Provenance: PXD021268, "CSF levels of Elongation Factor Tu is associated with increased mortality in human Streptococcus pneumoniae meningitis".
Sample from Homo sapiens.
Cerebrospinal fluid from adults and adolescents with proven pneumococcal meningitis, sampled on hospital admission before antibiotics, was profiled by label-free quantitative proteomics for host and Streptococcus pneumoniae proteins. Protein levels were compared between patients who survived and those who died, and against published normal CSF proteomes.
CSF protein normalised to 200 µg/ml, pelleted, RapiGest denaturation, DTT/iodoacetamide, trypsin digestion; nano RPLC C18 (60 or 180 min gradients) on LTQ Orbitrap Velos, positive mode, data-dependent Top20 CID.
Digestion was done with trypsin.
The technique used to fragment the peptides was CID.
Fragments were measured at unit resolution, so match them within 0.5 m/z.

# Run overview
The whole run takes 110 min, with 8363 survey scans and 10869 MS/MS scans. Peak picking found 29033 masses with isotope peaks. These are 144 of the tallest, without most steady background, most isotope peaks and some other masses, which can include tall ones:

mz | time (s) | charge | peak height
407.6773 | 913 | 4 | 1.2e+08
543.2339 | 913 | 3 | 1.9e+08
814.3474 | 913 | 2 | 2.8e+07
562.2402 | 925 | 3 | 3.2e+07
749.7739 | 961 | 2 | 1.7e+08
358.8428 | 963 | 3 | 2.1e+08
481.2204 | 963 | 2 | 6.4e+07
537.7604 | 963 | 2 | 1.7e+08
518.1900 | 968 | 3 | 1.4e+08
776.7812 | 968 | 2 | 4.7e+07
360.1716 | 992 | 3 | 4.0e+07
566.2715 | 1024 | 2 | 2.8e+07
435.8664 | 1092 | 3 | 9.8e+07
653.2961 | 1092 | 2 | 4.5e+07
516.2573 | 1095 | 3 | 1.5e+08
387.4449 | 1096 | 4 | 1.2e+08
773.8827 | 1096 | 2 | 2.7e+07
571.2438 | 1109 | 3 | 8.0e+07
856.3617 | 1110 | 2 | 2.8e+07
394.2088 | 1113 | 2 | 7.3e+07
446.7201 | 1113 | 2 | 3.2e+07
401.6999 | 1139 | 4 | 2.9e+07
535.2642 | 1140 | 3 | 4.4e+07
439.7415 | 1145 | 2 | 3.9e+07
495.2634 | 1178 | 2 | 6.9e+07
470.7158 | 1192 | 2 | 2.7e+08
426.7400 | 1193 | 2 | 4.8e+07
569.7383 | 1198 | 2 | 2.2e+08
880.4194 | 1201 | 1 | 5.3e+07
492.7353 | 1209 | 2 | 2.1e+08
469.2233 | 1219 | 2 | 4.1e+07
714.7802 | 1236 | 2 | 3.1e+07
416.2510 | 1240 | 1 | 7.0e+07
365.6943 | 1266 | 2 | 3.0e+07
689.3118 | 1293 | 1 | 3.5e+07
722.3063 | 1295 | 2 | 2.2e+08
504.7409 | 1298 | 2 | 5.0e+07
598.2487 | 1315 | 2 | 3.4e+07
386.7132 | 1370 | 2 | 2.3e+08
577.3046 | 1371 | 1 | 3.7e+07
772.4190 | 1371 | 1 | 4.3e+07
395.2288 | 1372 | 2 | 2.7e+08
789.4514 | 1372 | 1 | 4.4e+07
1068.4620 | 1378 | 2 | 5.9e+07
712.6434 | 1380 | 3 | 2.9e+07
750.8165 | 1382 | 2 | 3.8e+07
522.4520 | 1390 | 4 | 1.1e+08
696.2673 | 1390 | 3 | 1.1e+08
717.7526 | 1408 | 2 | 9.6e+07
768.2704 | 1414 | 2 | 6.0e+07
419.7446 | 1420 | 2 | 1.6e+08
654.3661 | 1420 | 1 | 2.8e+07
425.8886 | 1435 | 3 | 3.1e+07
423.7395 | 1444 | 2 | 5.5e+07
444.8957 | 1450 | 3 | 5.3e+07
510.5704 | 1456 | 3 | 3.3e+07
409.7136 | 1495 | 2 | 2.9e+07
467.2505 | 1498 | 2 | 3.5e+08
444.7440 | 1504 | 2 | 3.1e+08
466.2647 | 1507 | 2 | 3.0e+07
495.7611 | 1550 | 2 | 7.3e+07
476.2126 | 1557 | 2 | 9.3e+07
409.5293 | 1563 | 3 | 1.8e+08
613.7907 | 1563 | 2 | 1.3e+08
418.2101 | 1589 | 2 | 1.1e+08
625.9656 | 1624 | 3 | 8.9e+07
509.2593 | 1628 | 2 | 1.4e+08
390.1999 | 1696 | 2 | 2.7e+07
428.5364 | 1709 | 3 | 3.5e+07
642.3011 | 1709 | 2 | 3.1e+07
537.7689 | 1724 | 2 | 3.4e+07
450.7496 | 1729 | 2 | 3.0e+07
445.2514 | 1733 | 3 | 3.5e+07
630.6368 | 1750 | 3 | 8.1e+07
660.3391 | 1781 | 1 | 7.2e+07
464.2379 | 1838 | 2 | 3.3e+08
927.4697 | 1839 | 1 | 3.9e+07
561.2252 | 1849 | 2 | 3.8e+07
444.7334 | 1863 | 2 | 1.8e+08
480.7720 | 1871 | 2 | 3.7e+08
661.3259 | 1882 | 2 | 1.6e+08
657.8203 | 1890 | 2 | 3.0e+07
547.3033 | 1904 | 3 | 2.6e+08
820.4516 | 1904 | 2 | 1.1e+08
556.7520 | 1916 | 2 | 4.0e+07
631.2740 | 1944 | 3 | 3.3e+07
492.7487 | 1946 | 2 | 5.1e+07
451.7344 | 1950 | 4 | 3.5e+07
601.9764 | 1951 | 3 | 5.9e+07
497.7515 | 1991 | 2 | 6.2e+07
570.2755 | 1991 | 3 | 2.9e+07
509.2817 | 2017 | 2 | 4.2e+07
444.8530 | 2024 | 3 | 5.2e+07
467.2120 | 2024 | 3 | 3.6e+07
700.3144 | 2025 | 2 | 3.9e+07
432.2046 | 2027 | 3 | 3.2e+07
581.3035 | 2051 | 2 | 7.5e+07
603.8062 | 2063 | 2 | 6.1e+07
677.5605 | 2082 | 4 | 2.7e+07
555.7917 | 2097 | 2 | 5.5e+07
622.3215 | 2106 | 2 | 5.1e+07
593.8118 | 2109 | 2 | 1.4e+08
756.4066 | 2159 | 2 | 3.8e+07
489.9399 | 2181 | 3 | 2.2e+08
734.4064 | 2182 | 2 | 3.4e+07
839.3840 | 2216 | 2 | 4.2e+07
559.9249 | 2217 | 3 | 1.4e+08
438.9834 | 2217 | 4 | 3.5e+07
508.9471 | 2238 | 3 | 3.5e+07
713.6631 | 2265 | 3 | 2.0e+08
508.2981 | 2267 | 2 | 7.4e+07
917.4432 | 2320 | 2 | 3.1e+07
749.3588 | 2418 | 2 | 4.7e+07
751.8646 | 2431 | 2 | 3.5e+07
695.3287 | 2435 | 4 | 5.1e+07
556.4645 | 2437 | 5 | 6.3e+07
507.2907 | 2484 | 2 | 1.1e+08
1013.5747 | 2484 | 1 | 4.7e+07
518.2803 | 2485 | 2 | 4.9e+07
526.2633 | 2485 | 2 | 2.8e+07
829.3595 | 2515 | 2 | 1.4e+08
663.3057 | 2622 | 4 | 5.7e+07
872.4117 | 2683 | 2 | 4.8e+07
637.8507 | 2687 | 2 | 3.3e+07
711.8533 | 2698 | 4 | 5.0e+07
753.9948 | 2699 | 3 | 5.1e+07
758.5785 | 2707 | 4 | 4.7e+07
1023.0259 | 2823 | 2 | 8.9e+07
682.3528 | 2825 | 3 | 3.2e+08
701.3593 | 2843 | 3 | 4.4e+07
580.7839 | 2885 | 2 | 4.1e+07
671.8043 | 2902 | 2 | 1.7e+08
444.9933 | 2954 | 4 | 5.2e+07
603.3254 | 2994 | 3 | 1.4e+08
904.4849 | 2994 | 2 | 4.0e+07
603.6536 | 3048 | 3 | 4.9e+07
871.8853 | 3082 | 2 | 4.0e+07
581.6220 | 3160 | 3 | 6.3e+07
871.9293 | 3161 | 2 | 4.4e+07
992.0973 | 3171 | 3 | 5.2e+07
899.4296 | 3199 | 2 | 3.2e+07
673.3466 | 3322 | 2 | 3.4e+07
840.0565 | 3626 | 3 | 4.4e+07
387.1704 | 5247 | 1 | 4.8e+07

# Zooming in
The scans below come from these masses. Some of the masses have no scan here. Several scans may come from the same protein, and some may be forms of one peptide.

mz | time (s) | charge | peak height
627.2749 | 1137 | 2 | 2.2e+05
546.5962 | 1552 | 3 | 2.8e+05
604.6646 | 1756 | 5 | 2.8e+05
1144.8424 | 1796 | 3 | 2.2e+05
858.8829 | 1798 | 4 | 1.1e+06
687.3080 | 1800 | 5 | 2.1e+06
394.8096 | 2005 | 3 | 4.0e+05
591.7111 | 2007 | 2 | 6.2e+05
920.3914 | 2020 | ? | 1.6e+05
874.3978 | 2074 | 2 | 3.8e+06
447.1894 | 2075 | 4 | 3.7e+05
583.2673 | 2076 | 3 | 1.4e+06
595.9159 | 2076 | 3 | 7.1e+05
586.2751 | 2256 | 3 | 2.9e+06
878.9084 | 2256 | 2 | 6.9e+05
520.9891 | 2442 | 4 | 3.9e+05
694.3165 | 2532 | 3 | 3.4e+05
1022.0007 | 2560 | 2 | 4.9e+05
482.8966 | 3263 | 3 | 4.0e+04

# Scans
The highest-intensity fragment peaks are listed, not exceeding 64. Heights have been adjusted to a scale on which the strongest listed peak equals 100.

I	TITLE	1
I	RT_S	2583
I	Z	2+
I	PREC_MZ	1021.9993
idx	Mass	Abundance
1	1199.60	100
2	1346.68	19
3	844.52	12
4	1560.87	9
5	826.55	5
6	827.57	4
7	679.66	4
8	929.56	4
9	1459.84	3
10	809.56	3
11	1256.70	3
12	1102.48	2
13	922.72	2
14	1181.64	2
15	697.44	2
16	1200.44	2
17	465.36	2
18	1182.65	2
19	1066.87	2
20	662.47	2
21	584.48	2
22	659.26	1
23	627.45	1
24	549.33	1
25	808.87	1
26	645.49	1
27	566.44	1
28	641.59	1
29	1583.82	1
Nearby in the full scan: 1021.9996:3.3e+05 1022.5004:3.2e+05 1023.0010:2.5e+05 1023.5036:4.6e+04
Ion assignments:
1102.48,y10
1199.60,y11
1346.68,y12
1459.84,y13
1560.87,y14
929.56,y17^2+
697.44,b7
844.52,b8
1583.82,b15
1181.64,y11-18
826.55,b8-18
1200.44,y11 iso1
Peptide matches:
1. ANPTVTLFPPSSEELQANK: 0.90

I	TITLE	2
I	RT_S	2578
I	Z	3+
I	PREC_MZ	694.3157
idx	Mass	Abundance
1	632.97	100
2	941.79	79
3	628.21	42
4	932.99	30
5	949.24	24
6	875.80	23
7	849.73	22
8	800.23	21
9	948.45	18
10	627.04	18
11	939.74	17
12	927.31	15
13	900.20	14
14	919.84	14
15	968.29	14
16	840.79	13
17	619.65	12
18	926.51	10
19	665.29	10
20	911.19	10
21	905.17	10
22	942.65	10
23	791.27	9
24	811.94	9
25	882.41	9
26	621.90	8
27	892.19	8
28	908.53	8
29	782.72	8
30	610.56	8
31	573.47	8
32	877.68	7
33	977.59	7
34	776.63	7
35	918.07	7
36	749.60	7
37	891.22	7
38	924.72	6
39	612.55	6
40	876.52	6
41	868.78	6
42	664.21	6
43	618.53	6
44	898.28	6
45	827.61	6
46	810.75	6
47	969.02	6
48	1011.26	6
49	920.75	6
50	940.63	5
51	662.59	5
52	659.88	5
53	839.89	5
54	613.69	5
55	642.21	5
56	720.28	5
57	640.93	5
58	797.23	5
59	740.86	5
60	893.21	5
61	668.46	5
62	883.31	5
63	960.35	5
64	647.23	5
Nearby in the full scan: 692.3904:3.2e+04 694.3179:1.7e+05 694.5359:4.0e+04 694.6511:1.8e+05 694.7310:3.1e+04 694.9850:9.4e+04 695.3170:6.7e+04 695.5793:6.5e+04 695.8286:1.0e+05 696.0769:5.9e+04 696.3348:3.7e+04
Ion assignments:
573.47,y5
619.65,y11^2+
800.23,y14^2+
849.73,y15^2+
900.20,y16^2+
948.45,y17^2+
875.80,b16^2+
911.19,b17^2+
968.29,b18^2+
Peptide matches:
1. ANPTVTLFPPSSEELQANK and a calcium ion in place of two protons (+37.947 Da), position not fixed by the fragments: 0.25

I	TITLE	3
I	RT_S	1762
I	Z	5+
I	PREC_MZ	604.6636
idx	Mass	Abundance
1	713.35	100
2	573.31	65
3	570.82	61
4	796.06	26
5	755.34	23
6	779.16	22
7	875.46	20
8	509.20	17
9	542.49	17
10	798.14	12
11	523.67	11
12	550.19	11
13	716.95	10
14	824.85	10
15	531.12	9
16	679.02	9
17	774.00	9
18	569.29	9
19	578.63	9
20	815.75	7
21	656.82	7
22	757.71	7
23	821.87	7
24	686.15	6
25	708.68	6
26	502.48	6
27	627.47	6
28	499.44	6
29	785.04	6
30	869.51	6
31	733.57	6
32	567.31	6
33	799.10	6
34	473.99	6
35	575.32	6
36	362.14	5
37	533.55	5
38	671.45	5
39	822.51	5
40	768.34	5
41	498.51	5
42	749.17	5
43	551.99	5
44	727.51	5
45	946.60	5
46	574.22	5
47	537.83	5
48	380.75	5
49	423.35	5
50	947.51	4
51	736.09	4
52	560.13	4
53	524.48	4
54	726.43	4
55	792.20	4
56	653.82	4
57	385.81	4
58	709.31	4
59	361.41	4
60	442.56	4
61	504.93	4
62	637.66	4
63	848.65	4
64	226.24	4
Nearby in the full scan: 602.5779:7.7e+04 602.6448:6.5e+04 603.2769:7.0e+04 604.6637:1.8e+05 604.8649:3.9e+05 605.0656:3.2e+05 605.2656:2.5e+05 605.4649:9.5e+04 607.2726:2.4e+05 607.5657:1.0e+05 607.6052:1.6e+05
Ion assignments:
726.43,y6
946.60,y8
542.49,y9^2+
796.06,y14^2+
531.12,y14^3+
716.95,y19^3+
875.46,y23^3+
Peptide matches:
1. (cam)-LPEC(cam)EADDGC(cam)PKPPEIAHGYVEHSVR: 0.25
2. LPEC(cam)EADDGC(cam)PKPPEIAH(cam)GYVEHSVR: 0.15
3. LPEC(cam)E(cam)ADDGC(cam)PKPPEIAHGYVEHSVR: 0.05
4. LPE(cam)C(cam)EADDGC(cam)PKPPEIAHGYVEHSVR: 0.05

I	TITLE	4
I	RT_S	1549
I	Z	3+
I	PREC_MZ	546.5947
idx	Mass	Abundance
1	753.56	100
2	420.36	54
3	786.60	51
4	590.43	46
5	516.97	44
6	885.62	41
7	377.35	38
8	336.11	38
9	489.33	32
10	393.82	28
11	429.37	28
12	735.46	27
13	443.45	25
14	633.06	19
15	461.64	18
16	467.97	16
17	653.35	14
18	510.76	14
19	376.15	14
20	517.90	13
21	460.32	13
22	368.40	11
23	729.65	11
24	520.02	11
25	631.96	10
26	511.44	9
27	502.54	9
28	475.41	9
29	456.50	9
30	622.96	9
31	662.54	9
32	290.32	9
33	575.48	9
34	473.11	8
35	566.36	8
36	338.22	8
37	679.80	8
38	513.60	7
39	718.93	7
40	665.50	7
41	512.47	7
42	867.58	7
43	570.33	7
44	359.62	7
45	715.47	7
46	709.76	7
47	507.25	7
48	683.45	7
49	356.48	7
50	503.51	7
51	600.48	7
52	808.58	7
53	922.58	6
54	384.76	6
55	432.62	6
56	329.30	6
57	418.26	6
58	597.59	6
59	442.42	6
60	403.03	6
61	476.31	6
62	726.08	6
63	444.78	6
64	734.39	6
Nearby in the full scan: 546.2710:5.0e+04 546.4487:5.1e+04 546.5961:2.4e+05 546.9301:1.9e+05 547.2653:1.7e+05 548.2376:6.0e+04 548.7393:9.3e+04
Ion assignments: nothing assigned
Peptide matches: not identified

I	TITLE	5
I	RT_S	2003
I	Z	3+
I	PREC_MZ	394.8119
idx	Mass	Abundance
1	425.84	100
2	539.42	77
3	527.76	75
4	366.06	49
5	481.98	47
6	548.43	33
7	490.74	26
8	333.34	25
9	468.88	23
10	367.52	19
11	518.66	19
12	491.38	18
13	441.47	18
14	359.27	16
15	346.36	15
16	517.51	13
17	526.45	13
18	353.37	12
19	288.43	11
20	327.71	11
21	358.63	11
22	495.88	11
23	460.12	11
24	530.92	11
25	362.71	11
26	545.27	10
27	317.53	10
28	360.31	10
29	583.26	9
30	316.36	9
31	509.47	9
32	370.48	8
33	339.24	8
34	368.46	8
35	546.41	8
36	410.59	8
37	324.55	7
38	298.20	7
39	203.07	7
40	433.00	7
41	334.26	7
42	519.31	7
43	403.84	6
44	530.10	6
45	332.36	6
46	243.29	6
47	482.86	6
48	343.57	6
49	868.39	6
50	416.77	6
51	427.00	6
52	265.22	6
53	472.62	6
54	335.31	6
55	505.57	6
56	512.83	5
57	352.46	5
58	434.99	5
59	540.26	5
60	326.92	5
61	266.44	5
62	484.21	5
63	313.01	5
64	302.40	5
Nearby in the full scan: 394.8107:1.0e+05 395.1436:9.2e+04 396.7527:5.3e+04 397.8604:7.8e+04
Ion assignments:
333.34,y2
441.47,y6^2+
490.74,y7^2+
548.43,y8^2+
203.07,b2
425.84,b7^2+
518.66,b8^2+
539.42,y8-18^2+
Peptide matches:
1. SDVMYTDWK, carrying a calcium ion in place of two protons (+37.947 Da) at an undetermined site: 0.90

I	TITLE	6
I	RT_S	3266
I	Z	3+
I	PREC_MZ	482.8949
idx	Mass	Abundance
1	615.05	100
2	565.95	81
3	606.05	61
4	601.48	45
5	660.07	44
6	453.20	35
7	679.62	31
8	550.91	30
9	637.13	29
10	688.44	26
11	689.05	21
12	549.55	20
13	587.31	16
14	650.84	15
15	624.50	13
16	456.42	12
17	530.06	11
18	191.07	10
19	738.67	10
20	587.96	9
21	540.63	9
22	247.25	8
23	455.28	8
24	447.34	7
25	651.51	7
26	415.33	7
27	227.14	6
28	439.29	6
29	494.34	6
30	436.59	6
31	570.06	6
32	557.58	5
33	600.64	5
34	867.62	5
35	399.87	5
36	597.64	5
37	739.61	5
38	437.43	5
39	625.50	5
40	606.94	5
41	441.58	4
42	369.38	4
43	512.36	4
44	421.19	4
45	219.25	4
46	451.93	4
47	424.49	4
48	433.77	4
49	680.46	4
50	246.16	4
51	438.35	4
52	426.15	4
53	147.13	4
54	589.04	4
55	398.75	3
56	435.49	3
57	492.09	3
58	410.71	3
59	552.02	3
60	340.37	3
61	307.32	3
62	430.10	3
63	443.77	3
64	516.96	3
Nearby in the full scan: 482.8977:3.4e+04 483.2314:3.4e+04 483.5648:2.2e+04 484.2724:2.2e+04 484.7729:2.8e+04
Ion assignments:
147.13,y1
246.16,y2
494.34,y8^2+
615.05,y10^2+
219.25,b2
565.95,b9^2+
601.48,b10^2+
650.84,b11^2+
453.20,y4-17
549.55,y9-18^2+
191.07,a2
688.44,y11^2+ or y6
Peptide matches:
1. AFIQLWAFDAVK with a calcium ion in place of two protons (+37.947 Da) (unlocalised): 0.85

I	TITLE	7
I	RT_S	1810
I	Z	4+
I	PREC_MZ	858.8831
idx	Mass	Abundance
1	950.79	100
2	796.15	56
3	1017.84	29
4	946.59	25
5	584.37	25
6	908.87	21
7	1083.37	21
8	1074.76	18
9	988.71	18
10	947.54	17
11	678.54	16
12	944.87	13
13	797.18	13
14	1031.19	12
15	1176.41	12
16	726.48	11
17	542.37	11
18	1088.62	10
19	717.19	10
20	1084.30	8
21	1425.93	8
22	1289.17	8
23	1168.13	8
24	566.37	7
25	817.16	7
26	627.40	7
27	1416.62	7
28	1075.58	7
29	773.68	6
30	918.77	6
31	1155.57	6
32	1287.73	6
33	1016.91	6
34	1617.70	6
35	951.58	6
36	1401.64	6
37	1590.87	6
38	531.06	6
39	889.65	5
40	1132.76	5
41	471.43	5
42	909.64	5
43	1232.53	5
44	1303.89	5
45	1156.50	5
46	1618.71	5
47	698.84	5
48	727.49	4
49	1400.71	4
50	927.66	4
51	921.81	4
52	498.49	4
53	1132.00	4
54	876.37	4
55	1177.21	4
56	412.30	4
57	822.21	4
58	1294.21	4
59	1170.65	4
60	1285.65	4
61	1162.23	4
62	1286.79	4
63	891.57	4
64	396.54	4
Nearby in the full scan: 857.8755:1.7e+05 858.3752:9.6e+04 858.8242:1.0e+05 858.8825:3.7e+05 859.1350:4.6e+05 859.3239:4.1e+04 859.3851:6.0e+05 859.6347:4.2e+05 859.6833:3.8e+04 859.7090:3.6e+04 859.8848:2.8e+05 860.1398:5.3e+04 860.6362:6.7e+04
Ion assignments:
498.49,y4
627.40,y5
726.48,y6
889.65,y7
946.59,y8
542.37,y9^2+
1590.87,y14
796.15,y14^2+
908.87,y16^2+
988.71,y17^2+
678.54,y18^3+
950.79,y25^3+
1031.19,y27^3+
1088.62,y29^3+
471.43,b5
584.37,b6
1170.65,b11
1285.65,b12
1400.71,b13
1617.70,b15
566.37,b6-18
944.87,y25-18^3+ or y25-17^3+
1074.76,y19^2+ or b20-18^2+
1083.37,y9 or b20^2+
727.49,y6 iso1
947.54,y8 iso1
1286.79,b12 iso1
1618.71,b15 iso1
Peptide matches:
1. AVGDKLPEC(cam)EADDGC(cam)PKPPEIAHGYVEHSVR: 0.99

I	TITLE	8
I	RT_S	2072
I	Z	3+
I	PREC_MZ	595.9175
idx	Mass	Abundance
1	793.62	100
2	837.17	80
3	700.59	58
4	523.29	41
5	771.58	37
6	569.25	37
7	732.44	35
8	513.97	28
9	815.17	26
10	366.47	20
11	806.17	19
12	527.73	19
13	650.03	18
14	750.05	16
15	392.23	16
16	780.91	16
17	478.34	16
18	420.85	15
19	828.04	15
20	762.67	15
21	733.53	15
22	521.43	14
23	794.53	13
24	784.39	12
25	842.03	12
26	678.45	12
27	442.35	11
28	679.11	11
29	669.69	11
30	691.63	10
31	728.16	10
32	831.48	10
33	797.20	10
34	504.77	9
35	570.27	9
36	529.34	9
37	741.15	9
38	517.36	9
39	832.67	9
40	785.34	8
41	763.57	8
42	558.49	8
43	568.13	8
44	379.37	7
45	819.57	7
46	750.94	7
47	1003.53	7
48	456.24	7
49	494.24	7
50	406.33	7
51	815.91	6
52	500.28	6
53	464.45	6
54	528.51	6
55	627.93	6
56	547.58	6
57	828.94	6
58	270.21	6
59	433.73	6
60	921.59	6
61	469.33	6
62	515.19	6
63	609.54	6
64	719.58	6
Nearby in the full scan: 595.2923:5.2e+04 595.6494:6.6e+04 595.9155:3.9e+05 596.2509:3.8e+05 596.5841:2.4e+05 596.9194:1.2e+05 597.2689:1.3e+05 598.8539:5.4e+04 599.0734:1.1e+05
Ion assignments:
406.33,y3
569.25,y4
732.44,y5
831.48,y6
1003.53,y8
650.03,y11^2+
700.59,y12^2+
750.05,y13^2+
793.62,y14^2+
837.17,y15^2+
392.23,b8^2+
478.34,b10^2+
527.73,b11^2+
609.54,b12^2+
270.21,b3-18
433.73,b9-18^2+
469.33,b10-18^2+
570.27,y4 iso1
733.53,y5 iso1
Peptide matches:
1. LSSVTAADTAVYYC(cam)AR with a calcium ion in place of two protons (+37.947 Da); the site is not settled: 0.90

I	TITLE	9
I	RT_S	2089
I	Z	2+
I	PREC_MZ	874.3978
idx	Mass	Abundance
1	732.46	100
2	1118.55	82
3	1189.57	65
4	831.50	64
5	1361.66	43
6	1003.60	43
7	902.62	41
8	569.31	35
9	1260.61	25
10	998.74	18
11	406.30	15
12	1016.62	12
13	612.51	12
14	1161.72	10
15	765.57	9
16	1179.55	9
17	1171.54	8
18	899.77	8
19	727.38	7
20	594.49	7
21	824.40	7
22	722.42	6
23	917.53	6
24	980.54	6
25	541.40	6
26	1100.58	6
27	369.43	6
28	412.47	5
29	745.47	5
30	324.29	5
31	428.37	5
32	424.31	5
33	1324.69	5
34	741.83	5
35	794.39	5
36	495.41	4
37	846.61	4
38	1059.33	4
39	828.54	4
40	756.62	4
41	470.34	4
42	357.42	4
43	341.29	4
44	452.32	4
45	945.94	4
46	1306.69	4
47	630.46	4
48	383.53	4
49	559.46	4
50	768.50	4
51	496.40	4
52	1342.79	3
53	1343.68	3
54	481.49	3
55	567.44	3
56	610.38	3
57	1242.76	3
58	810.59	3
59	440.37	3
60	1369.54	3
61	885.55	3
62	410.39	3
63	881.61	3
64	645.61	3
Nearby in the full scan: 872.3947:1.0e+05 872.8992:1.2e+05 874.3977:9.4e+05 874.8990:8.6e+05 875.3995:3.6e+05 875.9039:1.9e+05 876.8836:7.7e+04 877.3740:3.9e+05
Against scan 8, the neutral mass is about 37.95 Da lighter. Recurring here: scan 8's y3, y4, y5, y6 and y8.
Ion assignments:
406.30,y3
569.31,y4
732.46,y5
831.50,y6
902.62,y7
1003.60,y8
1118.55,y9
1189.57,y10
1260.61,y11
1361.66,y12
559.46,b6
630.46,b7
745.47,b8
846.61,b9
917.53,b10
1016.62,b11
1179.55,b12
1342.79,b13
885.55,y7-17
1100.58,y9-18
1171.54,y10-18
765.57,y14-18^2+
369.43,b4-18
470.34,b5-18
541.40,b6-18
612.51,b7-18
727.38,b8-18
828.54,b9-18
998.74,b11-18
1161.72,b12-18
1324.69,b13-18
Peptide matches:
1. LSSVTAADTAVYYC(cam)AR: 0.99

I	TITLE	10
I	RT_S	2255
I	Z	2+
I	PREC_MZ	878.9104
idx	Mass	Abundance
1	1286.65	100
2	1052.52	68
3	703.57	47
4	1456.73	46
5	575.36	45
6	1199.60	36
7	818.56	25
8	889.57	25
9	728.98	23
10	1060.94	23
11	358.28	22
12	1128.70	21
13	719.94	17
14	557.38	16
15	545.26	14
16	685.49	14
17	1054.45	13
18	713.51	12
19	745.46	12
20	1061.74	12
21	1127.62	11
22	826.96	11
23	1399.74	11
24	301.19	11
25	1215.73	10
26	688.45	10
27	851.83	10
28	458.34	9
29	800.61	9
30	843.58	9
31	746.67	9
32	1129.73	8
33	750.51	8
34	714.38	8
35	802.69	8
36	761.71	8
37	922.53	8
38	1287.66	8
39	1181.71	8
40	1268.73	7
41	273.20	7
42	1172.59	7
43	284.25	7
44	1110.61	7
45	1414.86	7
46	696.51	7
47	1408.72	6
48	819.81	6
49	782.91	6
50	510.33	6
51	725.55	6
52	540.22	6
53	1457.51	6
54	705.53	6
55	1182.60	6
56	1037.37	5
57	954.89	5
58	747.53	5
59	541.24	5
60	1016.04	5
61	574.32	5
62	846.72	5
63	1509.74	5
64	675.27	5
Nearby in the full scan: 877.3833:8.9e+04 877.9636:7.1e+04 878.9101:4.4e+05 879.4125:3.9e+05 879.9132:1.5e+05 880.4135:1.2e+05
Ion assignments:
575.36,y5
703.57,y6
818.56,y7
889.57,y8
1052.52,y9
1199.60,y10
1286.65,y11
1399.74,y12
1456.73,y13
728.98,y13^2+
301.19,b2
358.28,b3
705.53,b6
1054.45,b9
1408.72,b12
1509.74,b13
557.38,y5-18
685.49,y6-18
1181.71,y10-18
1268.73,y11-18
719.94,y13-18^2+
284.25,b2-17
540.22,b5-18
688.45,b6-17
922.53,b8-17
273.20,a2
1287.66,y11 iso1
Peptide matches:
1. NWGLSFYADKPETTK: 0.99

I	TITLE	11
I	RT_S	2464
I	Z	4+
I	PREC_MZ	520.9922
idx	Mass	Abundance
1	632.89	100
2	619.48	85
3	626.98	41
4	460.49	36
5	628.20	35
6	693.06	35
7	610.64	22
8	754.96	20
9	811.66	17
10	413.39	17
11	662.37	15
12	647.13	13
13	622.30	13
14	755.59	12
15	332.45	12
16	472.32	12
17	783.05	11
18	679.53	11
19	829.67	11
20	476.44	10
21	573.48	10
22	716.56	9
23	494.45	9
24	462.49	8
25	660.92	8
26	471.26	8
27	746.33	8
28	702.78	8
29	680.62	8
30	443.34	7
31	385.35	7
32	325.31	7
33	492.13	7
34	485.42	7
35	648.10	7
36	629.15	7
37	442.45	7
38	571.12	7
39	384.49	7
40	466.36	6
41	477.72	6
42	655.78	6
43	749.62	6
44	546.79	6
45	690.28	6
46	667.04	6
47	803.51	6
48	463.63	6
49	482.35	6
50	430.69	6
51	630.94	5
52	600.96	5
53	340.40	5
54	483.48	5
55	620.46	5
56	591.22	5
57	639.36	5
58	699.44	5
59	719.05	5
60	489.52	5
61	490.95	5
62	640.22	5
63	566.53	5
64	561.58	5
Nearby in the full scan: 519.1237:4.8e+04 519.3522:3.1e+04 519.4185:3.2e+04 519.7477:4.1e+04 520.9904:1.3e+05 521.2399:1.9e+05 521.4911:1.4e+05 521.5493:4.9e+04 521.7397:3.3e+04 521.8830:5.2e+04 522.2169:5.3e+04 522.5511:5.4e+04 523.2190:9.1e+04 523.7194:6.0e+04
Ion assignments:
332.45,y3
460.49,y4
573.48,y5
619.48,y11^2+
693.06,y12^2+
384.49,b4
754.96,b14^2+
811.66,b15^2+
610.64,y11-18^2+
679.53,b7-18
462.49,b9-18^2+
Peptide matches:
1. ANPTVTLFPPSSEELQANK, carrying a potassium ion in place of a proton (+37.956 Da) at an undetermined site: 0.90

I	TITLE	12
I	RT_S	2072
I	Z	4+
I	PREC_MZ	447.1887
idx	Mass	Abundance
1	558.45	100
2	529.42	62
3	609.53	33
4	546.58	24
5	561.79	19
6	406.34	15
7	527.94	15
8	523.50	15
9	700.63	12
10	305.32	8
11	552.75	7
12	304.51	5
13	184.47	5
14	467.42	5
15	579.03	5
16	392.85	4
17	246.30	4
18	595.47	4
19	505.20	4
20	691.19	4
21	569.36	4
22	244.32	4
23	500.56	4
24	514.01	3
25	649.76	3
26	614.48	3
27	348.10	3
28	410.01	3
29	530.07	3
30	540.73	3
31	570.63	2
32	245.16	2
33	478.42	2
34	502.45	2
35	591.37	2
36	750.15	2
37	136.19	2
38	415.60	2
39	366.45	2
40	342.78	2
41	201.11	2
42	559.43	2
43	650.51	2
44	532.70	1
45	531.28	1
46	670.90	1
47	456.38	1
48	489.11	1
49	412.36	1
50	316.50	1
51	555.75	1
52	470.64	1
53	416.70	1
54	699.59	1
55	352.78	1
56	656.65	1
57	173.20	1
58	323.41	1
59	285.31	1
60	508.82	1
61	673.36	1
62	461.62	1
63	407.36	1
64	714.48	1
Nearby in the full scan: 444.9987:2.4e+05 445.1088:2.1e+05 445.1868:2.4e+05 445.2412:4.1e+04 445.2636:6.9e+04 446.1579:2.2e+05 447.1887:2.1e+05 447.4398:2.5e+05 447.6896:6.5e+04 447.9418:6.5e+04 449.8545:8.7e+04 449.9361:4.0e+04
Ion assignments:
246.30,y2
406.34,y3
569.36,y4
502.45,y8^2+
579.03,y9^2+
614.48,y10^2+
700.63,y12^2+
750.15,y13^2+
478.42,b10^2+
527.94,b11^2+
609.53,b12^2+
407.36,y3 iso1
Peptide matches:
1. LSSVTAADTAVYYC(cam)AR plus a calcium ion in place of two protons (+37.947 Da), site not determined: 0.40

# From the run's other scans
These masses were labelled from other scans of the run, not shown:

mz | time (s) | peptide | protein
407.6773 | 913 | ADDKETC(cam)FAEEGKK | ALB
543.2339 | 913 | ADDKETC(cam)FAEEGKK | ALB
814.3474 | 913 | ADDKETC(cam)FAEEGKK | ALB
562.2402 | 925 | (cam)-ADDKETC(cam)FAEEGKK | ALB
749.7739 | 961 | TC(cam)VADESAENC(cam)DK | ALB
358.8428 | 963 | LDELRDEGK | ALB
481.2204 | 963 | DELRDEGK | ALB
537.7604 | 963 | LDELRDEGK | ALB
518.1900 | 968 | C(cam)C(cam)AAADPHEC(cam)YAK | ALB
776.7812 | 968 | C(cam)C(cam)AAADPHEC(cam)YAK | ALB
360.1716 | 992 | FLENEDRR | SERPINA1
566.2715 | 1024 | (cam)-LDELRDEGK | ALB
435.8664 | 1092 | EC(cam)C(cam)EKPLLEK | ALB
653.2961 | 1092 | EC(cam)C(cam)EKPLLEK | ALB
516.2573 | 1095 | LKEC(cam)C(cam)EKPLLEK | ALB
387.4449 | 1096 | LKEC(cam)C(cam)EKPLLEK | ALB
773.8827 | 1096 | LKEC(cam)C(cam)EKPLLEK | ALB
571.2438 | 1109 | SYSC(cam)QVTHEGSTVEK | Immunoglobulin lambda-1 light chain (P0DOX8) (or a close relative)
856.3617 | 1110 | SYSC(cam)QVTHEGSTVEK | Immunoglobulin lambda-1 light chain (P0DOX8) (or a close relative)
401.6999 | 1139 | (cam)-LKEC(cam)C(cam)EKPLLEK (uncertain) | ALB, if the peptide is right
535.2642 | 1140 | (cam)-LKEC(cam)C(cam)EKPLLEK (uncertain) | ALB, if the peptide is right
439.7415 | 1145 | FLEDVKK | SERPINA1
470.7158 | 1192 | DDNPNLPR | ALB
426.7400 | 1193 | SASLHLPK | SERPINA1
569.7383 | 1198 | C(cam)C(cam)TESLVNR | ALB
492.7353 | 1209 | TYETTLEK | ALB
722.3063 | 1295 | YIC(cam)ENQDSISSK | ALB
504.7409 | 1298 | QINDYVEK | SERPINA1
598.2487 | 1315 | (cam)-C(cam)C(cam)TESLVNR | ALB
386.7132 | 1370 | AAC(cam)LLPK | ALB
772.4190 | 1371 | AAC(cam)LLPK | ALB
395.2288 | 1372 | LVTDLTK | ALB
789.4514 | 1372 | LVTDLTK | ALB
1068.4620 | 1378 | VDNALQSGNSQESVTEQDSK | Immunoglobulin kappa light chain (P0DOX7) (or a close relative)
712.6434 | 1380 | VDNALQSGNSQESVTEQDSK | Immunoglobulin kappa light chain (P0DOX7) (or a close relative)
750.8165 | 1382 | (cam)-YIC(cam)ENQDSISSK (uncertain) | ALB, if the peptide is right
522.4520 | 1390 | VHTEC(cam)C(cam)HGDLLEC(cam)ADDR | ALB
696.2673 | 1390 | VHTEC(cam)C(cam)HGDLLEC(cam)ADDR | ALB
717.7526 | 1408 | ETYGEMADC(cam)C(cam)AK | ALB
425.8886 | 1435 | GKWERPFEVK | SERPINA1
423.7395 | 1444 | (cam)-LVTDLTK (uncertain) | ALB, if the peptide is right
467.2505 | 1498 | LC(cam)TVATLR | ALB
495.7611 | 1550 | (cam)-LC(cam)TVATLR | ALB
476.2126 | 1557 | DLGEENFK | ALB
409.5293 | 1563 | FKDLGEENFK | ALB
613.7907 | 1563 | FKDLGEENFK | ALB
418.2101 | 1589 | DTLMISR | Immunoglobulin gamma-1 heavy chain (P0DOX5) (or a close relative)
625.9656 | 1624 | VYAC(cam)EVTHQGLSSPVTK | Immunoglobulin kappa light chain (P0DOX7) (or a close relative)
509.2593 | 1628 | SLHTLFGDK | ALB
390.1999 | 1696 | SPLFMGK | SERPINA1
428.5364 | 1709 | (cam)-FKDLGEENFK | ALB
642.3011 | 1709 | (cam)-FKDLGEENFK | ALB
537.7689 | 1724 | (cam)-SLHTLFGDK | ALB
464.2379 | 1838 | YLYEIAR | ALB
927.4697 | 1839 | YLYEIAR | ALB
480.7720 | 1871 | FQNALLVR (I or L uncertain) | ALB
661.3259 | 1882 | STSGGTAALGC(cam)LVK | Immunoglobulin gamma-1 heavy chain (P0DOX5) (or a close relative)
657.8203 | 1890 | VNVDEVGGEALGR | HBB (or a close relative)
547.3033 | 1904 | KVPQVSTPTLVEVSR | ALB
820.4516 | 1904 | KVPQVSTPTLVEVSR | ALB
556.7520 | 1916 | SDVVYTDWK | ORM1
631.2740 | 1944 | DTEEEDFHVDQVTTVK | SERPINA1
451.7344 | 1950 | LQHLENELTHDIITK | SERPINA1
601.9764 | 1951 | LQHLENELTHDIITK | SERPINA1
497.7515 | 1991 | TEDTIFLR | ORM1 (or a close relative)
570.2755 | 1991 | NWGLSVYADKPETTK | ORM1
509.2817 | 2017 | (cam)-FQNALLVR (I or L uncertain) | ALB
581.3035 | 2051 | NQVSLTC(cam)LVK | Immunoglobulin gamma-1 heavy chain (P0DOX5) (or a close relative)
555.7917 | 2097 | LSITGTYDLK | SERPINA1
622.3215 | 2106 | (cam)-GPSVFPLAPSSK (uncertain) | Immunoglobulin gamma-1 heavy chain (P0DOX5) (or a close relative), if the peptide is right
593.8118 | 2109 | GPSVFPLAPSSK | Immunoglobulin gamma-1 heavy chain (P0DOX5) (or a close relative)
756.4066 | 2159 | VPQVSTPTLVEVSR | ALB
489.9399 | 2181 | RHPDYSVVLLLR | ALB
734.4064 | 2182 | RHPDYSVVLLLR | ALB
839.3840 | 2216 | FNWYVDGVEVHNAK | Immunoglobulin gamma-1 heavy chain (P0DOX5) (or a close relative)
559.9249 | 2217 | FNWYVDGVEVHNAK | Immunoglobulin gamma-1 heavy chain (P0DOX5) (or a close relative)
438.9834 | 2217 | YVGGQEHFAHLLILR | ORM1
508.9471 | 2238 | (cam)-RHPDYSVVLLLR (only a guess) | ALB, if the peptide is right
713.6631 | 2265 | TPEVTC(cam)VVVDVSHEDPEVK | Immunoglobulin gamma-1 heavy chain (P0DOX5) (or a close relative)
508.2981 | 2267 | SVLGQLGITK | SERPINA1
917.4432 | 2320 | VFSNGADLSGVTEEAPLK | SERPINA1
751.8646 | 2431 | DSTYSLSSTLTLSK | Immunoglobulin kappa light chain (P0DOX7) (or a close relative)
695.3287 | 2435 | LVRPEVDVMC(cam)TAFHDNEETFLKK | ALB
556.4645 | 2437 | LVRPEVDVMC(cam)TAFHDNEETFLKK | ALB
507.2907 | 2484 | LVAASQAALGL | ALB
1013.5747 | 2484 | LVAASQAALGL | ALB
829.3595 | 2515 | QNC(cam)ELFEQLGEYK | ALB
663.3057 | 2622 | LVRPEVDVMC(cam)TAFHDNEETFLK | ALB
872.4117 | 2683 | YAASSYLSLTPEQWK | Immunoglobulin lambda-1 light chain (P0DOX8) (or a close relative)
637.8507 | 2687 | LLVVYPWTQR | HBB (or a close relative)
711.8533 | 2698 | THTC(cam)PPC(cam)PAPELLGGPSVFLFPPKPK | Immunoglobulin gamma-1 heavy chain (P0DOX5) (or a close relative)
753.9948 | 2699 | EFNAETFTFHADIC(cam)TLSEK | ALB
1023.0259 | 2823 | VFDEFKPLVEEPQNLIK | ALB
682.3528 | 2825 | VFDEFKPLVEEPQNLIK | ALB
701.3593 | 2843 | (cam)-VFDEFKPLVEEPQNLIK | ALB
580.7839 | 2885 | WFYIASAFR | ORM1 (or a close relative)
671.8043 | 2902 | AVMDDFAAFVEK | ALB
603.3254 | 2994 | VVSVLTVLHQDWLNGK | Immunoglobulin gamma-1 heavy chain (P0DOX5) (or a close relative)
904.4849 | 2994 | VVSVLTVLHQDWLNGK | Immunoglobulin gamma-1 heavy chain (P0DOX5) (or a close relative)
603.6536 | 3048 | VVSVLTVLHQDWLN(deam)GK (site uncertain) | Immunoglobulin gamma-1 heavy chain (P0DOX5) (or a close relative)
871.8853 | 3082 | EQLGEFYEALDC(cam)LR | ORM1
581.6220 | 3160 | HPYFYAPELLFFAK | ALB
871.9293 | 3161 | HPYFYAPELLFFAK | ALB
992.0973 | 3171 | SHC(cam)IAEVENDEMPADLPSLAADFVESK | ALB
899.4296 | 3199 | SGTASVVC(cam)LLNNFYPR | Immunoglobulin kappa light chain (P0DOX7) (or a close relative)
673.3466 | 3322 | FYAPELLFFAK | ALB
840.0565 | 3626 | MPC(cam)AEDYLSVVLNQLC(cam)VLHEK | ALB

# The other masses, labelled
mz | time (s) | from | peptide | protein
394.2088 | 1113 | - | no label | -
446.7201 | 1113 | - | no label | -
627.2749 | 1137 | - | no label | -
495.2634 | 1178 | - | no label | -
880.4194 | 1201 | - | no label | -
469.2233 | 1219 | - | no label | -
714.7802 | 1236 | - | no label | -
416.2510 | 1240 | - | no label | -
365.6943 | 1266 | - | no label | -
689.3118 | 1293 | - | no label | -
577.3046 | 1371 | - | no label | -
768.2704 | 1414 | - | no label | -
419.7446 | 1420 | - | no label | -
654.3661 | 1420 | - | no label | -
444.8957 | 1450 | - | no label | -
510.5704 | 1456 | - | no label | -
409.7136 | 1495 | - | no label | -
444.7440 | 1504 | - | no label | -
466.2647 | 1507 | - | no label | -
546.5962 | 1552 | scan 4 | no label | -
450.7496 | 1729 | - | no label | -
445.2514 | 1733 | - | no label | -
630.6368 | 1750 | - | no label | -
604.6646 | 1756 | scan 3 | (cam)-LPEC(cam)EADDGC(cam)PKPPEIAHGYVEHSVR (only a guess) | HP, if the peptide is right
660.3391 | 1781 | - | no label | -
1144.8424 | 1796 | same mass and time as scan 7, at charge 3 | AVGDKLPEC(cam)EADDGC(cam)PKPPEIAHGYVEHSVR | HP
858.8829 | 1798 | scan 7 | AVGDKLPEC(cam)EADDGC(cam)PKPPEIAHGYVEHSVR | HP
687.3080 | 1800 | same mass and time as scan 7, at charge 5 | AVGDKLPEC(cam)EADDGC(cam)PKPPEIAHGYVEHSVR | HP
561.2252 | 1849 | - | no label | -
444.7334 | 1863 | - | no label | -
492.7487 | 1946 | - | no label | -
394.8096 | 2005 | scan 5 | SDVMYTDWK and a calcium ion in place of two protons (+37.947 Da), position not fixed by the fragments | ORM2
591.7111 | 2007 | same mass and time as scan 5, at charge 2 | SDVMYTDWK, carrying a calcium ion in place of two protons (+37.947 Da) at an undetermined site | ORM2
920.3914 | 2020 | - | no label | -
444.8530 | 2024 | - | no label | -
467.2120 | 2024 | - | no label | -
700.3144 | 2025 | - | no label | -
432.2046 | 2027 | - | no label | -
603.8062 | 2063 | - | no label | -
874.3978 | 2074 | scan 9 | LSSVTAADTAVYYC(cam)AR | IGHV4-34 (or a close relative)
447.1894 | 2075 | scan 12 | LSSVTAADTAVYYC(cam)AR with a calcium ion in place of two protons (+37.947 Da); the site is not settled (only a guess) | IGHV4-34 (or a close relative), if the peptide is right
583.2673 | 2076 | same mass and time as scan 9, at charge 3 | LSSVTAADTAVYYC(cam)AR | IGHV4-34 (or a close relative)
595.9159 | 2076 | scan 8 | LSSVTAADTAVYYC(cam)AR plus a calcium ion in place of two protons (+37.947 Da), site not determined | IGHV4-34 (or a close relative)
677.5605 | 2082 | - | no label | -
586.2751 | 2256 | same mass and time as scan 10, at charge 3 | NWGLSFYADKPETTK | ORM2
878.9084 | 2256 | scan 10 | NWGLSFYADKPETTK | ORM2
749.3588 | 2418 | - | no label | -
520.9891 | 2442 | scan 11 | ANPTVTLFPPSSEELQANK with a potassium ion in place of a proton (+37.956 Da) (unlocalised) | Immunoglobulin lambda-1 light chain (P0DOX8) (or a close relative)
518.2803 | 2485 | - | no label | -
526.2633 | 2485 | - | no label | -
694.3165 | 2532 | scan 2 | ANPTVTLFPPSSEELQANK with a calcium ion in place of two protons (+37.947 Da); the site is not settled (only a guess) | Immunoglobulin lambda-1 light chain (P0DOX8) (or a close relative), if the peptide is right
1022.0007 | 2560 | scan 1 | ANPTVTLFPPSSEELQANK | Immunoglobulin lambda-1 light chain (P0DOX8) (or a close relative)
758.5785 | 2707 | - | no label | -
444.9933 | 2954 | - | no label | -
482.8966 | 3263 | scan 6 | AFIQLWAFDAVK with a calcium ion in place of two protons (+37.947 Da) (unlocalised) | AMBP
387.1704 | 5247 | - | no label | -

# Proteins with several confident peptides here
- Scans 5 and 10: 2 peptides of Alpha-1-acid glycoprotein 2 (ORM2, P19652). These scans cover residues 139-153 and 171-179 of its 201 residues.